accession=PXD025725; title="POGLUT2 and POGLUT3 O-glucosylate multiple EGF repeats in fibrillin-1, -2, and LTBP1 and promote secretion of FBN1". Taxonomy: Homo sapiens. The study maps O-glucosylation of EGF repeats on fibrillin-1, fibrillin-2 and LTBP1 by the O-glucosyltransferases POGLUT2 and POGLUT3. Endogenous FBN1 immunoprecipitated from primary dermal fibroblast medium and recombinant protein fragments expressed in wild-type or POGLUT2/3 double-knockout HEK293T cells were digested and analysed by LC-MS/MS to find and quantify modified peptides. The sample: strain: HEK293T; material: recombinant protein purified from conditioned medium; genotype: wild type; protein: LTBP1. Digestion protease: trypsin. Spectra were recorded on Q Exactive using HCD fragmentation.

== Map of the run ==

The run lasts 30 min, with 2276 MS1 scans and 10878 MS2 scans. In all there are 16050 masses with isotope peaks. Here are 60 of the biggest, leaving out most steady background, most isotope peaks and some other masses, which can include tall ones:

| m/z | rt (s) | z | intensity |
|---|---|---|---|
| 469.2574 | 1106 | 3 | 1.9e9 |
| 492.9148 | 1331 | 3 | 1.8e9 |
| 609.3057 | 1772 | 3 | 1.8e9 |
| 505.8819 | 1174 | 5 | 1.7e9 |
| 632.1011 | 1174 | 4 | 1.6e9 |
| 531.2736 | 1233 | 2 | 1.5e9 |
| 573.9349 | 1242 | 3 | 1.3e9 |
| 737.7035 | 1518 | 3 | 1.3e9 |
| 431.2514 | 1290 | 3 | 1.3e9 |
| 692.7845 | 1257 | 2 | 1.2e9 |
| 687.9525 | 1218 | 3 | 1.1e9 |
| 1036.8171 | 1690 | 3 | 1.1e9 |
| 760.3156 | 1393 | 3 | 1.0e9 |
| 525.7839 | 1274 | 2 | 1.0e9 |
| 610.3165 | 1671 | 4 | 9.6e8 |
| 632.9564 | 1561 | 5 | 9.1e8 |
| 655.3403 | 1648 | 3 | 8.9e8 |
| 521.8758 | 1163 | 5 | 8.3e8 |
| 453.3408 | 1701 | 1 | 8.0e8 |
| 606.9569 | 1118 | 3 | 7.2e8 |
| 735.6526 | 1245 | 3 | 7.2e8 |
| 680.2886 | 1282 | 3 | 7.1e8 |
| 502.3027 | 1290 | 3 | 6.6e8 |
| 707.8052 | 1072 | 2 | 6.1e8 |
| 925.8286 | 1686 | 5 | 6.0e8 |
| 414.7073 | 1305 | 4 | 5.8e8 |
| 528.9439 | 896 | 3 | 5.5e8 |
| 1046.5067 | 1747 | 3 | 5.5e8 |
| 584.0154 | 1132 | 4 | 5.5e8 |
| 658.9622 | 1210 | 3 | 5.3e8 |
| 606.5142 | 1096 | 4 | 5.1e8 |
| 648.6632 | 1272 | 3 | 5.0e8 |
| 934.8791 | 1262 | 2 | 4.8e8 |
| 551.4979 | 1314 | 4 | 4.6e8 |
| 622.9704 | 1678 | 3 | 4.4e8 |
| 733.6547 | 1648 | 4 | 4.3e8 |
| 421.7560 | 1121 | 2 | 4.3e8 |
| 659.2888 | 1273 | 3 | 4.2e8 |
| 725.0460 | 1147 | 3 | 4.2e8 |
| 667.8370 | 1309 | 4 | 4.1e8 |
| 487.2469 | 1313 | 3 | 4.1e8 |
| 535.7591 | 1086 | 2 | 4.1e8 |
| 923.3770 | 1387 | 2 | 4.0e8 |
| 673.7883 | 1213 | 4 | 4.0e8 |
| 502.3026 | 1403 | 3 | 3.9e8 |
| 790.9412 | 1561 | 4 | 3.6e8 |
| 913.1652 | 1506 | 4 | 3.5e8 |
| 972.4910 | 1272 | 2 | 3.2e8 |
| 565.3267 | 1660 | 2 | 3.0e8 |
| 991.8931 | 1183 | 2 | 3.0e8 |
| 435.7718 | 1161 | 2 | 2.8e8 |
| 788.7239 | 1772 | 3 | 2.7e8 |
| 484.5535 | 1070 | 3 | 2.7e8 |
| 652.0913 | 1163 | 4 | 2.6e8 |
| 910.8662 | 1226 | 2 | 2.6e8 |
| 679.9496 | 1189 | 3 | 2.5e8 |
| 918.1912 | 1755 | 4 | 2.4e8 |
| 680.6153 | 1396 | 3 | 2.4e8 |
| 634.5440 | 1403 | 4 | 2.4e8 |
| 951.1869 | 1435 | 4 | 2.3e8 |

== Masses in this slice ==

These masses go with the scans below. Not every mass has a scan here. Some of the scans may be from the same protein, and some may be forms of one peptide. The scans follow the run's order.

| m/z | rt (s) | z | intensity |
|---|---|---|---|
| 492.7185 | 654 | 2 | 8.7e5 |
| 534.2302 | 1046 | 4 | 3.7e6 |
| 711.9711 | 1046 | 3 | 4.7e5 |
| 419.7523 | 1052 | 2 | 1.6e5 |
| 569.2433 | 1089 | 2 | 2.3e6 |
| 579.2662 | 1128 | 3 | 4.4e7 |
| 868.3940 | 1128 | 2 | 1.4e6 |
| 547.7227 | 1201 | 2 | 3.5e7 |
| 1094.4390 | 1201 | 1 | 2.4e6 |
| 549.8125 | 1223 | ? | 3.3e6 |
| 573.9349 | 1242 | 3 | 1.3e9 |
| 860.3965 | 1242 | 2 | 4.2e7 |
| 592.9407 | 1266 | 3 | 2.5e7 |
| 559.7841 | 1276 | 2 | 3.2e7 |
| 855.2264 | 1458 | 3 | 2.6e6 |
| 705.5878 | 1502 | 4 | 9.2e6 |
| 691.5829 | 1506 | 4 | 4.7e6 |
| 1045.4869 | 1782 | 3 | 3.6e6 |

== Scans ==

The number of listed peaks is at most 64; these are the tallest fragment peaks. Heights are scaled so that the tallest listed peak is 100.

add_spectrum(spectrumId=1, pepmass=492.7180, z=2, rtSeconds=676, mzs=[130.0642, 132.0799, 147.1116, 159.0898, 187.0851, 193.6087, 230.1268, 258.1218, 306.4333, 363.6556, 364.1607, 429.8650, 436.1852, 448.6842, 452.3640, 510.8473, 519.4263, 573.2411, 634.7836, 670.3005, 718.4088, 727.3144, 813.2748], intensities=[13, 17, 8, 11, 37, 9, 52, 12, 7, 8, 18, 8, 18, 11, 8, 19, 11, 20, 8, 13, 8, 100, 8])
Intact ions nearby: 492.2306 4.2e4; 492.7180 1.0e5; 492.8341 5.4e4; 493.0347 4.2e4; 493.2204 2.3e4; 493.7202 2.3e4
Likeliest peptide: AWGPHC[+57.0215]EK
Match probability: 0.99
From: Latent-transforming growth factor beta-binding protein 1 (LTBP1, Q14766)
Matched peaks: y1 at 147.1116; y3 at 436.1852; y4 at 573.2411; y6 at 727.3144; y6++ at 364.1607; b2 at 258.1218; y7-NH3++ at 448.6842; a2 at 230.1268; W immonium at 159.0898

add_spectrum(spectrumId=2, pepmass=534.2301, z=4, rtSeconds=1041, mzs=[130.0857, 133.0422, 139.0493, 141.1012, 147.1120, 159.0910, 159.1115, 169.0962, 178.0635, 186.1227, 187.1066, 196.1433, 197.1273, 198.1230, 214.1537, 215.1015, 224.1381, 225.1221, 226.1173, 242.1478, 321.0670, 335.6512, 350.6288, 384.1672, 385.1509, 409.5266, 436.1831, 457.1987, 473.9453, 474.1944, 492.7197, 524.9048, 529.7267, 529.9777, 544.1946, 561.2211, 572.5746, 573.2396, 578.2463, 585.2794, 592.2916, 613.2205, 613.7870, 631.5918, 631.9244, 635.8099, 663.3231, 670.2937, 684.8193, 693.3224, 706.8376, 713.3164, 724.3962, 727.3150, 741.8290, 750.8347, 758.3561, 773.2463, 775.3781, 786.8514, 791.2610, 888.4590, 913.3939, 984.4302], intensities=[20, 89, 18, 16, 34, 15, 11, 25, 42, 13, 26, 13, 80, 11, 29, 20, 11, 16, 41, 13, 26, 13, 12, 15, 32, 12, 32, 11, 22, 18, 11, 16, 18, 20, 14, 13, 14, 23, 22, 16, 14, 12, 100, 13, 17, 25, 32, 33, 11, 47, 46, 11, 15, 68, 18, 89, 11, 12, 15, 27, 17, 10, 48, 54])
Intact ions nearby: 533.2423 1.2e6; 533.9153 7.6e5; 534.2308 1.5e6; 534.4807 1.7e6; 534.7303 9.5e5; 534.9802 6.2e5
Compared with scan 1, this peptide measures about 1149.47 Da heavier. The peaks in common include scan 1's y1, y3, y4 and y6.
Likeliest peptide: QLC[+57.0215]C[+57.0215]C[+57.0215]SVGK[+57.0215]AWGPHC[+57.0215]EK
Match probability: 0.90
From: Latent-transforming growth factor beta-binding protein 1 (LTBP1, Q14766)
Matched peaks: y1 at 147.1120; y3 at 436.1831; y4 at 573.2396; y5 at 670.2937; y5++ at 335.6512; y6 at 727.3150; y7 at 913.3939; y7++ at 457.1987; y8 at 984.4302; y8++ at 492.7197; y9++ at 585.2794; y10++ at 613.7870; y10+++ at 409.5266; y11++ at 663.3231; y12++ at 706.8376; y13++ at 786.8514; y13+++ at 524.9048; y14+++ at 578.2463; y15+++ at 631.5918; y15++++ at 473.9453; b2 at 242.1478; y1-NH3 at 130.0857; b2-H2O at 224.1381; b2-NH3 at 225.1221; b3-H2O at 384.1672; b3-NH3 at 385.1509; b4-H2O at 544.1946; b6-H2O at 791.2610; a2 at 214.1537; precursor-H2O++++ at 529.7267; precursor-NH3++++ at 529.9777; int(SV-CO) at 159.1115; int(SV-H2O) at 169.0962; int(SV) at 187.1066; int(C[+57.0215]C[+57.0215]) at 321.0670; C(cam) immonium at 133.0422; W immonium at 159.0910; y15++++ isotope at 474.1944; y15+++ isotope at 631.9244

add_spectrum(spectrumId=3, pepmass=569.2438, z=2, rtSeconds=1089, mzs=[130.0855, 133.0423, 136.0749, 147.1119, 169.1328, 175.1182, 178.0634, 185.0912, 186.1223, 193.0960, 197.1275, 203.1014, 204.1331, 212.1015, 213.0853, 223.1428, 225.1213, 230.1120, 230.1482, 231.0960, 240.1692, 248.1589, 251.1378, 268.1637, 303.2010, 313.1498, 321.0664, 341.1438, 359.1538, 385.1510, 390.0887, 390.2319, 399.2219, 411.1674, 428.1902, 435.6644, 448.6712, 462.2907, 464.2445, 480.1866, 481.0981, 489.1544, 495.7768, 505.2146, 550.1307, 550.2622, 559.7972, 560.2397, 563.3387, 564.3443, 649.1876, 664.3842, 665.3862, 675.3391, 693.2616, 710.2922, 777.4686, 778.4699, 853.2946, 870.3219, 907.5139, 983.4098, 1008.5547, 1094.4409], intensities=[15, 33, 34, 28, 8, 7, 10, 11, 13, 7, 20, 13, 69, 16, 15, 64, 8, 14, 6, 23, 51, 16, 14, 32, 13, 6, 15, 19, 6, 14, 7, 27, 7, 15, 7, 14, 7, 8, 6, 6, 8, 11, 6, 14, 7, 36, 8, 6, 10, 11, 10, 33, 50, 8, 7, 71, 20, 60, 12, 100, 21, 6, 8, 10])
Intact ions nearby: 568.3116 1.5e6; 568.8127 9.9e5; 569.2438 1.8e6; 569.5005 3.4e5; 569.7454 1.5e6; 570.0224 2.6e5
Likeliest peptide: [+26.0157]-QLC[+57.0215]C[+57.0215]C[+57.0215]SVGK
Match probability: 0.85
From: Latent-transforming growth factor beta-binding protein 1 (LTBP1, Q14766) (or a close relative)
Matched peaks: y1 at 147.1119; y2 at 204.1331; y3 at 303.2010; y4 at 390.2319; y5 at 550.2622; y6 at 710.2922; y7 at 870.3219; y7++ at 435.6644; y8 at 983.4098; b2 at 268.1637; b3 at 428.1902; y1-NH3 at 130.0855; y2-H2O at 186.1223; y6-NH3 at 693.2616; y7-NH3 at 853.2946; b2-NH3 at 251.1378; b3-NH3 at 411.1674; a2 at 240.1692; precursor-H2O++ at 560.2397; int(C[+57.0215]C[+57.0215]) at 321.0664; int(C[+57.0215]C[+57.0215]C[+57.0215]) at 481.0981; C(cam) immonium at 133.0423

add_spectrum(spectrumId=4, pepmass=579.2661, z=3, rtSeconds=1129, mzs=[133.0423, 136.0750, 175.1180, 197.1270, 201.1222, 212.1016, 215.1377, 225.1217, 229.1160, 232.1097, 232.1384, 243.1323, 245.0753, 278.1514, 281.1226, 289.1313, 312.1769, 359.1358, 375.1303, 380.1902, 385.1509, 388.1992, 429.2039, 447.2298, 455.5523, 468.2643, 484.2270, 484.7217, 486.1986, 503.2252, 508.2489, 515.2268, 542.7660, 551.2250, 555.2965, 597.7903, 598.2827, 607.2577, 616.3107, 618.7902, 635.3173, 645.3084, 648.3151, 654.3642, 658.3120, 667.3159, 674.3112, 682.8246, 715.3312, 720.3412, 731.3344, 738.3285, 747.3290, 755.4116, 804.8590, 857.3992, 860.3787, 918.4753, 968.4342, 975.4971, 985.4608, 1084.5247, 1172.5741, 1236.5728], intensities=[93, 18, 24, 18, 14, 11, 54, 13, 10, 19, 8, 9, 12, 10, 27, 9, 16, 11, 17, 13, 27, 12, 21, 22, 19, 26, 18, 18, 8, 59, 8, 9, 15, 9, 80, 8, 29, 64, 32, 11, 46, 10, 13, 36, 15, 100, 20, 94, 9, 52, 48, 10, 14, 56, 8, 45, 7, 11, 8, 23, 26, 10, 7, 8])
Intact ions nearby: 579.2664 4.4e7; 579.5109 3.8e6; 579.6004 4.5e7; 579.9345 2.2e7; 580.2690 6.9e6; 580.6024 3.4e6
Likeliest peptide: EIC[+57.0215]PGGM[+15.9949]GYTVSGVHR
Match probability: 0.99
From: Latent-transforming growth factor beta-binding protein 1 (LTBP1, Q14766)
Matched peaks: y1 at 175.1180; y2 at 312.1769; y4 at 468.2643; y5 at 555.2965; y5++ at 278.1514; y6 at 654.3642; y7 at 755.4116; y8 at 918.4753; y9 at 975.4971; y12 at 1236.5728; y12++ at 618.7902; y13++ at 667.3159; y14++ at 747.3290; b2 at 243.1323; y12-CH4SO at 1172.5741; y13-CH4SO++ at 635.3173; y13-H2O++ at 658.3120; y14-CH4SO++ at 715.3312; y14-H2O++ at 738.3285; b2-H2O at 225.1217; b3-H2O at 385.1509; a2 at 215.1377; int(PGG) at 212.1016; int(PGGM[+15.9949]) at 359.1358; C(cam) immonium at 133.0423; Y immonium at 136.0750

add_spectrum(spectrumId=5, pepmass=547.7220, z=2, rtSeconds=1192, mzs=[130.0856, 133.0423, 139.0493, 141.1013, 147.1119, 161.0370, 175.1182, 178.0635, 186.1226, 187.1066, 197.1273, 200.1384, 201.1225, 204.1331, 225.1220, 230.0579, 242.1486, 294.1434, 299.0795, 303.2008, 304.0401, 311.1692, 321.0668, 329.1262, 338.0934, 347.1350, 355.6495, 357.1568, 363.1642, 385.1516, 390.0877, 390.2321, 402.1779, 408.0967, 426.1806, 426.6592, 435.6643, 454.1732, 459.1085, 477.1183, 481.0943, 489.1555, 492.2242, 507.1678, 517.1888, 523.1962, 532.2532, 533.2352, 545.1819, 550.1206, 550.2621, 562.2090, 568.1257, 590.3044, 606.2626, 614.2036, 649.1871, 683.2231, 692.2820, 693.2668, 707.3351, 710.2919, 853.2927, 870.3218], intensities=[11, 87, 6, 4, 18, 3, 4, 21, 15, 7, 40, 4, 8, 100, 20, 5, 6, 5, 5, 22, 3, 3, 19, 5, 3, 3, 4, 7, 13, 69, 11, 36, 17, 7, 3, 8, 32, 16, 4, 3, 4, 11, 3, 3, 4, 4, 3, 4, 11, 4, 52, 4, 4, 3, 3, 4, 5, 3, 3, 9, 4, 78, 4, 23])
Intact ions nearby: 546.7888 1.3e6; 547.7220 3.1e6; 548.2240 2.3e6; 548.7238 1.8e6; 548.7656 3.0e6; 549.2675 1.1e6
Compared with scan 3, this peptide measures about 43.04 Da lighter. The peaks in common include scan 3's y1, y2, y3, y4, y5, y6, y7 and y7++. Moved by the same mass: that scan's b2 to 225.1220, b3 to 385.1516.
Likeliest peptide: [-17.0265]-QLC[+57.0215]C[+57.0215]C[+57.0215]SVGK
Match probability: 0.99
From: Latent-transforming growth factor beta-binding protein 1 (LTBP1, Q14766) (or a close relative)
Matched peaks: y1 at 147.1119; y2 at 204.1331; y3 at 303.2008; y4 at 390.2321; y5 at 550.2621; y6 at 710.2919; y6++ at 355.6495; y7 at 870.3218; y7++ at 435.6643; b2 at 225.1220; b3 at 385.1516; b4 at 545.1819; y1-NH3 at 130.0856; y2-H2O at 186.1226; y2-NH3 at 187.1066; y5-H2O at 532.2532; y5-NH3 at 533.2352; y6-H2O at 692.2820; y6-NH3 at 693.2668; y6-NH3++ at 347.1350; y7-NH3 at 853.2927; y7-H2O++ at 426.6592; a2 at 197.1273; a3 at 357.1568; a4 at 517.1888; int(C[+57.0215]C[+57.0215]) at 321.0668; int(C[+57.0215]C[+57.0215]S-H2O) at 390.0877; int(C[+57.0215]C[+57.0215]S) at 408.0967; int(C[+57.0215]C[+57.0215]C[+57.0215]) at 481.0943; int(C[+57.0215]C[+57.0215]SV) at 507.1678; int(C[+57.0215]C[+57.0215]C[+57.0215]S) at 568.1257; C(cam) immonium at 133.0423

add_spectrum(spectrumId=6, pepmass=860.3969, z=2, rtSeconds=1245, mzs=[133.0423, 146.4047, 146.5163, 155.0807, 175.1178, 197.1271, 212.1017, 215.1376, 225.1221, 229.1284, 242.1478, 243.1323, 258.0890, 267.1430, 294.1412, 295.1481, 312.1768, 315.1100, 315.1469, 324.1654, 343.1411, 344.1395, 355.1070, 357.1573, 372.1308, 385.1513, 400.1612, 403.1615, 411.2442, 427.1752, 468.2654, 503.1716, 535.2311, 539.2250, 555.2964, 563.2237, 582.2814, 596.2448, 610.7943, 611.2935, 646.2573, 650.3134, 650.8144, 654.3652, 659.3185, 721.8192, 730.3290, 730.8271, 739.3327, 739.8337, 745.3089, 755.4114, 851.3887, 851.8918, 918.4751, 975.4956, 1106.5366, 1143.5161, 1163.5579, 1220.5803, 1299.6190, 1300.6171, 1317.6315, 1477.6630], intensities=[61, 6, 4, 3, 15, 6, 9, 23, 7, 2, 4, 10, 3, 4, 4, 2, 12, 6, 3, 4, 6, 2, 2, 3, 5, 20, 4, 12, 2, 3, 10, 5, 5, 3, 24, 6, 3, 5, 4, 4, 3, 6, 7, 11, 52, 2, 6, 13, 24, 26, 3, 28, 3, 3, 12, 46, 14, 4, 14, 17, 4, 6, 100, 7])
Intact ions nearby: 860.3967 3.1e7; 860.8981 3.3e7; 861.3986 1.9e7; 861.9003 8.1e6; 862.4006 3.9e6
Relative to scan 4, the neutral mass is about 16.00 Da lighter. Shared peaks include that scan's y1, y2, y4, y5, y6, y7, y8 and y9. Moved by the same mass, divided by the ion's charge: that scan's y12 to 1220.5803, y12++ to 610.7943, y13++ to 659.3185, y14++ to 739.3327.
Likeliest peptide: EIC[+57.0215]PGGMGYTVSGVHR
Match probability: 0.99
From: Latent-transforming growth factor beta-binding protein 1 (LTBP1, Q14766)
Matched peaks: y1 at 175.1178; y2 at 312.1768; y3 at 411.2442; y4 at 468.2654; y5 at 555.2964; y6 at 654.3652; y7 at 755.4114; y8 at 918.4751; y9 at 975.4956; y10 at 1106.5366; y11 at 1163.5579; y11++ at 582.2814; y12 at 1220.5803; y12++ at 610.7943; y13 at 1317.6315; y13++ at 659.3185; y14 at 1477.6630; y14++ at 739.3327; b2 at 243.1323; b3 at 403.1615; y2-NH3 at 295.1481; y13-H2O at 1299.6190; y13-H2O++ at 650.3134; y14-H2O++ at 730.3290; y14-NH3++ at 730.8271; b2-H2O at 225.1221; b3-H2O at 385.1513; b5-H2O at 539.2250; b6-H2O at 596.2448; a2 at 215.1376; precursor-H2O++ at 851.3887; int(PG) at 155.0807; int(PGG) at 212.1017; int(C[+57.0215]P) at 258.0890; int(C[+57.0215]PG) at 315.1100; int(PGGM) at 343.1411; int(C[+57.0215]PGG) at 372.1308; int(PGGMG) at 400.1612; int(PGGMGY) at 563.2237; C(cam) immonium at 133.0423; y12++ isotope at 611.2935; y13-H2O++ isotope at 650.8144; y14++ isotope at 739.8337; precursor-H2O++ isotope at 851.8918; y13-H2O isotope at 1300.6171

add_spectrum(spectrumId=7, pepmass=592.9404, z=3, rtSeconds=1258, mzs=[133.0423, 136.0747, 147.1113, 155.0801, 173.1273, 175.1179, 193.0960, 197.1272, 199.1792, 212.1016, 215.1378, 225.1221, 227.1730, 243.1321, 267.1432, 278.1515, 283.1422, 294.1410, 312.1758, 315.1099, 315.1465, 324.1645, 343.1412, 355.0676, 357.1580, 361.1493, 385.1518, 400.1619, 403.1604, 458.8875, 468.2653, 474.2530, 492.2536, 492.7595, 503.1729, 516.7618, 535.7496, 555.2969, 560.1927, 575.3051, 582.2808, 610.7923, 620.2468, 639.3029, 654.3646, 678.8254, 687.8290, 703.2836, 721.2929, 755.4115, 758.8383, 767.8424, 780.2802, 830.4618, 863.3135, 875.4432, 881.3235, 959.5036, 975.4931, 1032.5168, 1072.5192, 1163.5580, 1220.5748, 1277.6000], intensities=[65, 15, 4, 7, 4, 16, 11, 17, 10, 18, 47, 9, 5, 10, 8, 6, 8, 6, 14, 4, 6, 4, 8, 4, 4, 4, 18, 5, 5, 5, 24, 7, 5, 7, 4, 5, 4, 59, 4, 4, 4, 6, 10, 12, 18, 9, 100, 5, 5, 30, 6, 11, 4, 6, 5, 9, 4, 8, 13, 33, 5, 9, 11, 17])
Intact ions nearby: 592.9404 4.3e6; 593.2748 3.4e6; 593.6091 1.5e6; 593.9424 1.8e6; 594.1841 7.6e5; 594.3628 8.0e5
Likeliest peptide: unidentified

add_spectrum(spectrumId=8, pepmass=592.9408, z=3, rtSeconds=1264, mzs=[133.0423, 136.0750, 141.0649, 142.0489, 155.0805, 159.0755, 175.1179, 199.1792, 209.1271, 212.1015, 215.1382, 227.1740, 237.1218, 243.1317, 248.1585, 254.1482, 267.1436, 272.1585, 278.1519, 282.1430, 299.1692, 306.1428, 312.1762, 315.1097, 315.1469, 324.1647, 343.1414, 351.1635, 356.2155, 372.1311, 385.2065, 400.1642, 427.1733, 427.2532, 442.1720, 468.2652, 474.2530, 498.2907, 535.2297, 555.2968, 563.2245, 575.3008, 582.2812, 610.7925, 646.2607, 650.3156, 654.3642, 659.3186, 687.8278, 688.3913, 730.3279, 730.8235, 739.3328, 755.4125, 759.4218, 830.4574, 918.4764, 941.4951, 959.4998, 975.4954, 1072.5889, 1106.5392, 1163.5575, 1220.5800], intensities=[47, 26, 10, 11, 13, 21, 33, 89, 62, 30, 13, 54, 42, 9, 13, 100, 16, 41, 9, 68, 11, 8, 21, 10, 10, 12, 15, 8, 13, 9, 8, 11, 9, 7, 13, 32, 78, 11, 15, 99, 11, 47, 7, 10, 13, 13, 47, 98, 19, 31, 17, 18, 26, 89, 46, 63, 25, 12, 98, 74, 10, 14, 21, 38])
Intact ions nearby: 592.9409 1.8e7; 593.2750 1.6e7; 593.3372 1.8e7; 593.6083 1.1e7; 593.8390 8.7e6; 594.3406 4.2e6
Compared with scan 6, the neutral mass is about 57.02 Da heavier. Recurring here: that scan's y9, y10, y11, y11++, y12, y12++, y13++ and y14++.
Likeliest peptide: E[+57.0215]IC[+57.0215]PGGMGYTVSGVHR
Match probability: 0.55
Also possible: [+57.0215]-EIC[+57.0215]PGGMGYTVSGVHR 0.15
From: Latent-transforming growth factor beta-binding protein 1 (LTBP1, Q14766), if the peptide is right
Matched peaks for the leading candidate: y1 at 175.1179; y2 at 312.1762; y4 at 468.2652; y5 at 555.2968; y5++ at 278.1519; y6 at 654.3642; y7 at 755.4125; y8 at 918.4764; y9 at 975.4954; y10 at 1106.5392; y11 at 1163.5575; y11++ at 582.2812; y12 at 1220.5800; y12++ at 610.7925; y13++ at 659.3186; y14++ at 739.3328; y13-H2O++ at 650.3156; y14-H2O++ at 730.3279; y14-NH3++ at 730.8235; b2-H2O at 282.1430; b3-H2O at 442.1720; a1 at 159.0755; a2 at 272.1585; int(PG) at 155.0805; int(PGG) at 212.1015; int(C[+57.0215]PG) at 315.1097; int(PGGM) at 343.1414; int(C[+57.0215]PGG) at 372.1311; int(PGGMG) at 400.1642; int(PGGMGY) at 563.2245; C(cam) immonium at 133.0423; Y immonium at 136.0750

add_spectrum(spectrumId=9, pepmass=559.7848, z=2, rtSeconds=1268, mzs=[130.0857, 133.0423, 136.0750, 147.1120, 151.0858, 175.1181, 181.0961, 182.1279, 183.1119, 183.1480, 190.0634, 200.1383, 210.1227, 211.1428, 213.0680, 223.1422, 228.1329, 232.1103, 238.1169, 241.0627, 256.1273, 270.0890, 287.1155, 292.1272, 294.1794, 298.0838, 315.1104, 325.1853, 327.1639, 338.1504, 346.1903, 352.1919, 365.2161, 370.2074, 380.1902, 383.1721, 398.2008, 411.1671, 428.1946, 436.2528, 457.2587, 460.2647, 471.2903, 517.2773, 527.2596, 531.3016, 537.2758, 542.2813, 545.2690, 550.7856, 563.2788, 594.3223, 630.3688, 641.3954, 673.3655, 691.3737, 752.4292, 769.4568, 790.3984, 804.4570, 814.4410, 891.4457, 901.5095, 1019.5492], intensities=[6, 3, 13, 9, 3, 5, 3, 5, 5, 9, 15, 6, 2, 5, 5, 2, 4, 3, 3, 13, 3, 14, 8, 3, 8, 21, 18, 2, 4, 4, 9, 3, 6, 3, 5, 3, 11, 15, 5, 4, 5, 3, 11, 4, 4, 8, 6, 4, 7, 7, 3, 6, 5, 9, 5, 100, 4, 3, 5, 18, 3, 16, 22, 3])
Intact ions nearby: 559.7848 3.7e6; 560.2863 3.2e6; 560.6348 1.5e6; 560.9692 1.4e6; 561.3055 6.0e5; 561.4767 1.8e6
Likeliest peptide: [+57.0215]-C[+57.0215]PLPGTAAFK
Match probability: 0.90
From: Latent-transforming growth factor beta-binding protein 1 (LTBP1, Q14766)
Matched peaks: y1 at 147.1120; y2 at 294.1794; y3 at 365.2161; y4 at 436.2528; y6 at 594.3223; y7 at 691.3737; y7++ at 346.1903; y8 at 804.4570; y9 at 901.5095; b2 at 315.1104; b3 at 428.1946; y1-NH3 at 130.0857; y7-H2O at 673.3655; a1 at 190.0634; a2 at 287.1155; int(PL-CO) at 183.1480; int(PL) at 211.1428; int(PGT-H2O) at 238.1169; int(PGT) at 256.1273; int(PGTA) at 327.1639; int(PGTAA) at 398.2008; int(PGTAAF) at 545.2690; C(cam) immonium at 133.0423

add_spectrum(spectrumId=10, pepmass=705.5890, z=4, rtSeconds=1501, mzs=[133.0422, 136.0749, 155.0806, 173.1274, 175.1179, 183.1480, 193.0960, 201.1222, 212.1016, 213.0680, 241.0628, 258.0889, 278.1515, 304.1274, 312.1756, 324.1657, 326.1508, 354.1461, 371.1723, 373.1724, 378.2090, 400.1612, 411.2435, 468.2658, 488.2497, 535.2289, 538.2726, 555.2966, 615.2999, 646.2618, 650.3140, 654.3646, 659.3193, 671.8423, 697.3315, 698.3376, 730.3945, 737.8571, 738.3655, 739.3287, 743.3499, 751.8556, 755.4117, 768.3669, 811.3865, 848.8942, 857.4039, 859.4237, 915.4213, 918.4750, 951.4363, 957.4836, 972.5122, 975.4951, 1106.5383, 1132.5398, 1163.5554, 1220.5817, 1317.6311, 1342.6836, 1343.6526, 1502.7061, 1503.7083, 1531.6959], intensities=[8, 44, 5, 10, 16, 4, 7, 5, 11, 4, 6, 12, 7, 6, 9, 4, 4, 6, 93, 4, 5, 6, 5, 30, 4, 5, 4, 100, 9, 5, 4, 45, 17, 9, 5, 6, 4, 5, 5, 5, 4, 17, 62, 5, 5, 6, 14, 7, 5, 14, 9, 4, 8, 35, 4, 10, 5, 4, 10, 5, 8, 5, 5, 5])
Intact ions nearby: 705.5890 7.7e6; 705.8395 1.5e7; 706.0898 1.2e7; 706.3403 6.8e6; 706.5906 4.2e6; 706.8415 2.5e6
Against scan 6, the neutral mass is about 1099.55 Da heavier. Recurring here: that scan's y8, y9, y10, y11, y12, y13, y13++ and y14++. Shifted by that mass: that scan's b2 to 1342.6836 (b12 here), b3 to 1502.7061 (b13 here).
Likeliest peptide: C[+57.0215]PLPGTAAFK[+57.0215]EIC[+57.0215]PGGMGYTVSGVHR
Match probability: 0.60
Also possible: C[+57.0215]PLPGTAAFKE[+57.0215]IC[+57.0215]PGGMGYTVSGVHR 0.15
From: Latent-transforming growth factor beta-binding protein 1 (LTBP1, Q14766), if the peptide is right
Matched peaks for the leading candidate: y1 at 175.1179; y2 at 312.1756; y3 at 411.2435; y4 at 468.2658; y5 at 555.2966; y5++ at 278.1515; y6 at 654.3646; y7 at 755.4117; y7++ at 378.2090; y8 at 918.4750; y9 at 975.4951; y9++ at 488.2497; y10 at 1106.5383; y11 at 1163.5554; y12 at 1220.5817; y13 at 1317.6311; y13++ at 659.3193; y14++ at 739.3287; b2 at 258.0889; b3 at 371.1723; b7 at 697.3315; b8 at 768.3669; b11++ at 615.2999; b12 at 1342.6836; b12++ at 671.8423; b13 at 1502.7061; b13++ at 751.8556; b16++ at 857.4039; b18++ at 951.4363; y5-NH3 at 538.2726; y9-H2O at 957.4836; y13-H2O++ at 650.3140; b13-NH3++ at 743.3499; b16-NH3++ at 848.8942; a1 at 133.0422; int(PG) at 155.0806; int(TV-CO) at 173.1274; int(TV) at 201.1222; int(PGG) at 212.1016; int(PGGMG) at 400.1612; Y immonium at 136.0749; b13 isotope at 1503.7083

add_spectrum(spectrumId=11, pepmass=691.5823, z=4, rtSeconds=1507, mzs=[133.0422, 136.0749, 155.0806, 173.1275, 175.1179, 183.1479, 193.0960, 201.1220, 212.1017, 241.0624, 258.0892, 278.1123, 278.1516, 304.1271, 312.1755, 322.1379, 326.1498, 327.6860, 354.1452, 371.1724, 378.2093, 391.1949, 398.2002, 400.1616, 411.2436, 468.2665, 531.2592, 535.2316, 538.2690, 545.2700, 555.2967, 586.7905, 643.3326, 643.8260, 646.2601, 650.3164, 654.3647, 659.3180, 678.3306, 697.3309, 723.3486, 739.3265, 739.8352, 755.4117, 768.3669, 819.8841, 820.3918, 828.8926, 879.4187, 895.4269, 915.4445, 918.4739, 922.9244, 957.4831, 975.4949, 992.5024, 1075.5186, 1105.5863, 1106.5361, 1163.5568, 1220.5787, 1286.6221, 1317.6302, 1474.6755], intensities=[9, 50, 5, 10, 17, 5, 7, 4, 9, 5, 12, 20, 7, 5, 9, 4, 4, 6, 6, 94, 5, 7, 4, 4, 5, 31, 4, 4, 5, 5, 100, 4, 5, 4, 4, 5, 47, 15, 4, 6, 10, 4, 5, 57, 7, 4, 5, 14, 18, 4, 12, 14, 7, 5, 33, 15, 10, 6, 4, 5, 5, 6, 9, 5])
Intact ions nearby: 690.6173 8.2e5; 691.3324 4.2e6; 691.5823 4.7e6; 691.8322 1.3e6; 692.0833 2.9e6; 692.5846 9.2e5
Likeliest peptide: C[+57.0215]PLPGTAAFKEIC[+57.0215]PGGMGYTVSGVHR as its M+1 isotope
Match probability: 0.99
From: Latent-transforming growth factor beta-binding protein 1 (LTBP1, Q14766)
Matched peaks: y1 at 175.1179; y2 at 312.1755; y3 at 411.2436; y4 at 468.2665; y5 at 555.2967; y5++ at 278.1516; y6 at 654.3647; y6++ at 327.6860; y7 at 755.4117; y7++ at 378.2093; y8 at 918.4739; y9 at 975.4949; y10 at 1106.5361; y11 at 1163.5568; y12 at 1220.5787; y13 at 1317.6302; y13++ at 659.3180; y14++ at 739.3265; b2 at 258.0892; b3 at 371.1724; b7 at 697.3309; b8 at 768.3669; b11++ at 586.7905; b12++ at 643.3326; b13++ at 723.3486; b16++ at 828.8926; b18++ at 922.9244; y5-NH3 at 538.2690; y9-H2O at 957.4831; y13-H2O++ at 650.3164; b16-H2O++ at 819.8841; a1 at 133.0422; int(PG) at 155.0806; int(TV-CO) at 173.1275; int(TV) at 201.1220; int(PGG) at 212.1017; int(GYT-H2O) at 304.1271; int(GYT) at 322.1379; int(TAAF) at 391.1949; int(PGTAA) at 398.2002; int(PGGMG) at 400.1616; int(KEIC[+57.0215]) at 531.2592; int(PGTAAF) at 545.2700; Y immonium at 136.0749; b16-H2O++ isotope at 820.3918

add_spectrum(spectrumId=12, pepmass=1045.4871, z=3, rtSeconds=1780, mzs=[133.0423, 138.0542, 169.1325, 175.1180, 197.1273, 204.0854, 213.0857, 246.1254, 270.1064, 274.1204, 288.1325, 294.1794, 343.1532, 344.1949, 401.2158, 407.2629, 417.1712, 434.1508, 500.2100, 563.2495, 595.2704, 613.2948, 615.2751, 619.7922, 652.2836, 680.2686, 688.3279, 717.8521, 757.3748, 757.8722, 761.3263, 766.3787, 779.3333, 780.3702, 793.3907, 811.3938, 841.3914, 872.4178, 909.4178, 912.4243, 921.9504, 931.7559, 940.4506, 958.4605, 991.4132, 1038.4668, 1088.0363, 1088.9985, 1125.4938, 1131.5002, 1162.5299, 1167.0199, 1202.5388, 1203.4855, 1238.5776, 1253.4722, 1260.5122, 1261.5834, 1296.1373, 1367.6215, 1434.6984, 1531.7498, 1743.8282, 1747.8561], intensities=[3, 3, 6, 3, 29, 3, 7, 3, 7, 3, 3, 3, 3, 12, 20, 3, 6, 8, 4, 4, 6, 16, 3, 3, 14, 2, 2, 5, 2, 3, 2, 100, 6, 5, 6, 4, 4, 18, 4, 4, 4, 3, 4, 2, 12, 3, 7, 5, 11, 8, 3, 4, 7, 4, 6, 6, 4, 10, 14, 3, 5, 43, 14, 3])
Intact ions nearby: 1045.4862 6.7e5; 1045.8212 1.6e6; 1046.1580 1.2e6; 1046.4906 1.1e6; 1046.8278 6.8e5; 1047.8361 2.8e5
Likeliest peptide: [+26.0157]-IGFGPDPTFSSC[+57.0215]VPDPPVISEEKGPC[+57.0215]YR
Match probability: 0.90
From: Latent-transforming growth factor beta-binding protein 1 (LTBP1, Q14766)
Matched peaks: y1 at 175.1180; y5 at 652.2836; y7 at 909.4178; y8 at 1038.4668; y9 at 1125.4938; y9++ at 563.2495; y10 at 1238.5776; y10++ at 619.7922; y12 at 1434.6984; y12++ at 717.8521; y13 at 1531.7498; y13++ at 766.3787; y15 at 1743.8282; y15++ at 872.4178; y16++ at 921.9504; y19++ at 1088.9985; y20++ at 1162.5299; y22++ at 1261.5834; y24++ at 1367.6215; b2 at 197.1273; b3 at 344.1949; b4 at 401.2158; b6 at 613.2948; b8 at 811.3938; b9 at 958.4605; y13-H2O++ at 757.3748; y13-NH3++ at 757.8722; b8-H2O at 793.3907; b9-H2O at 940.4506; a2 at 169.1325; int(PD) at 213.0857; int(GPD) at 270.1064; int(PPV) at 294.1794; int(PPVI) at 407.2629; int(FGPD) at 417.1712; int(PTFSSC[+57.0215]) at 680.2686; C(cam) immonium at 133.0423

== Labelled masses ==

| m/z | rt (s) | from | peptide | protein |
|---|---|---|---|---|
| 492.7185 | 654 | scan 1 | AWGPHC[+57.0215]EK | LTBP1 |
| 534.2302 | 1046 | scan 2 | QLC[+57.0215]C[+57.0215]C[+57.0215]SVGK[+57.0215]AWGPHC[+57.0215]EK | LTBP1 |
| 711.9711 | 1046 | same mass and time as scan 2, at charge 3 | QLC[+57.0215]C[+57.0215]C[+57.0215]SVGK[+57.0215]AWGPHC[+57.0215]EK | LTBP1 |
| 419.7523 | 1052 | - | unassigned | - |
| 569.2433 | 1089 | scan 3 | [+26.0157]-QLC[+57.0215]C[+57.0215]C[+57.0215]SVGK | LTBP1 (or a close relative) |
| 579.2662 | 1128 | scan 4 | EIC[+57.0215]PGGM[+15.9949]GYTVSGVHR | LTBP1 |
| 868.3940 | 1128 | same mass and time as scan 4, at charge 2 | EIC[+57.0215]PGGM[+15.9949]GYTVSGVHR | LTBP1 |
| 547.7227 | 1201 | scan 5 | [-17.0265]-QLC[+57.0215]C[+57.0215]C[+57.0215]SVGK | LTBP1 (or a close relative) |
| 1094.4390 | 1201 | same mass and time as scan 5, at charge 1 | [-17.0265]-QLC[+57.0215]C[+57.0215]C[+57.0215]SVGK | LTBP1 (or a close relative) |
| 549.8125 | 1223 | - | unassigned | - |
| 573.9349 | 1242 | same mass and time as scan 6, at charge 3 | EIC[+57.0215]PGGMGYTVSGVHR | LTBP1 |
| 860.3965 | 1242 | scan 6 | EIC[+57.0215]PGGMGYTVSGVHR | LTBP1 |
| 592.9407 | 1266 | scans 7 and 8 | E[+57.0215]IC[+57.0215]PGGMGYTVSGVHR (uncertain) | LTBP1, if the peptide is right |
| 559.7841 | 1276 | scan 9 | [+57.0215]-C[+57.0215]PLPGTAAFK | LTBP1 |
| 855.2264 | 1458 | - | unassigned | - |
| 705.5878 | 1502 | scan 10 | C[+57.0215]PLPGTAAFK[+57.0215]EIC[+57.0215]PGGMGYTVSGVHR (uncertain) | LTBP1, if the peptide is right |
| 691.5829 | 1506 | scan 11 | C[+57.0215]PLPGTAAFKEIC[+57.0215]PGGMGYTVSGVHR as its M+1 isotope | LTBP1 |
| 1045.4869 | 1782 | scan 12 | [+26.0157]-IGFGPDPTFSSC[+57.0215]VPDPPVISEEKGPC[+57.0215]YR | LTBP1 |

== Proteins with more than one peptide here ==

- Scans 1, 2, 3, 4, 5, 6, 9, 11 and 12: 7 peptides of Latent-transforming growth factor beta-binding protein 1 (LTBP1, Q14766). These scans cover residues 654-681 and 700-742 of its 1721 residues. 1 of the peptides could also come from a close relative. Scans 8 and 10 may belong here too.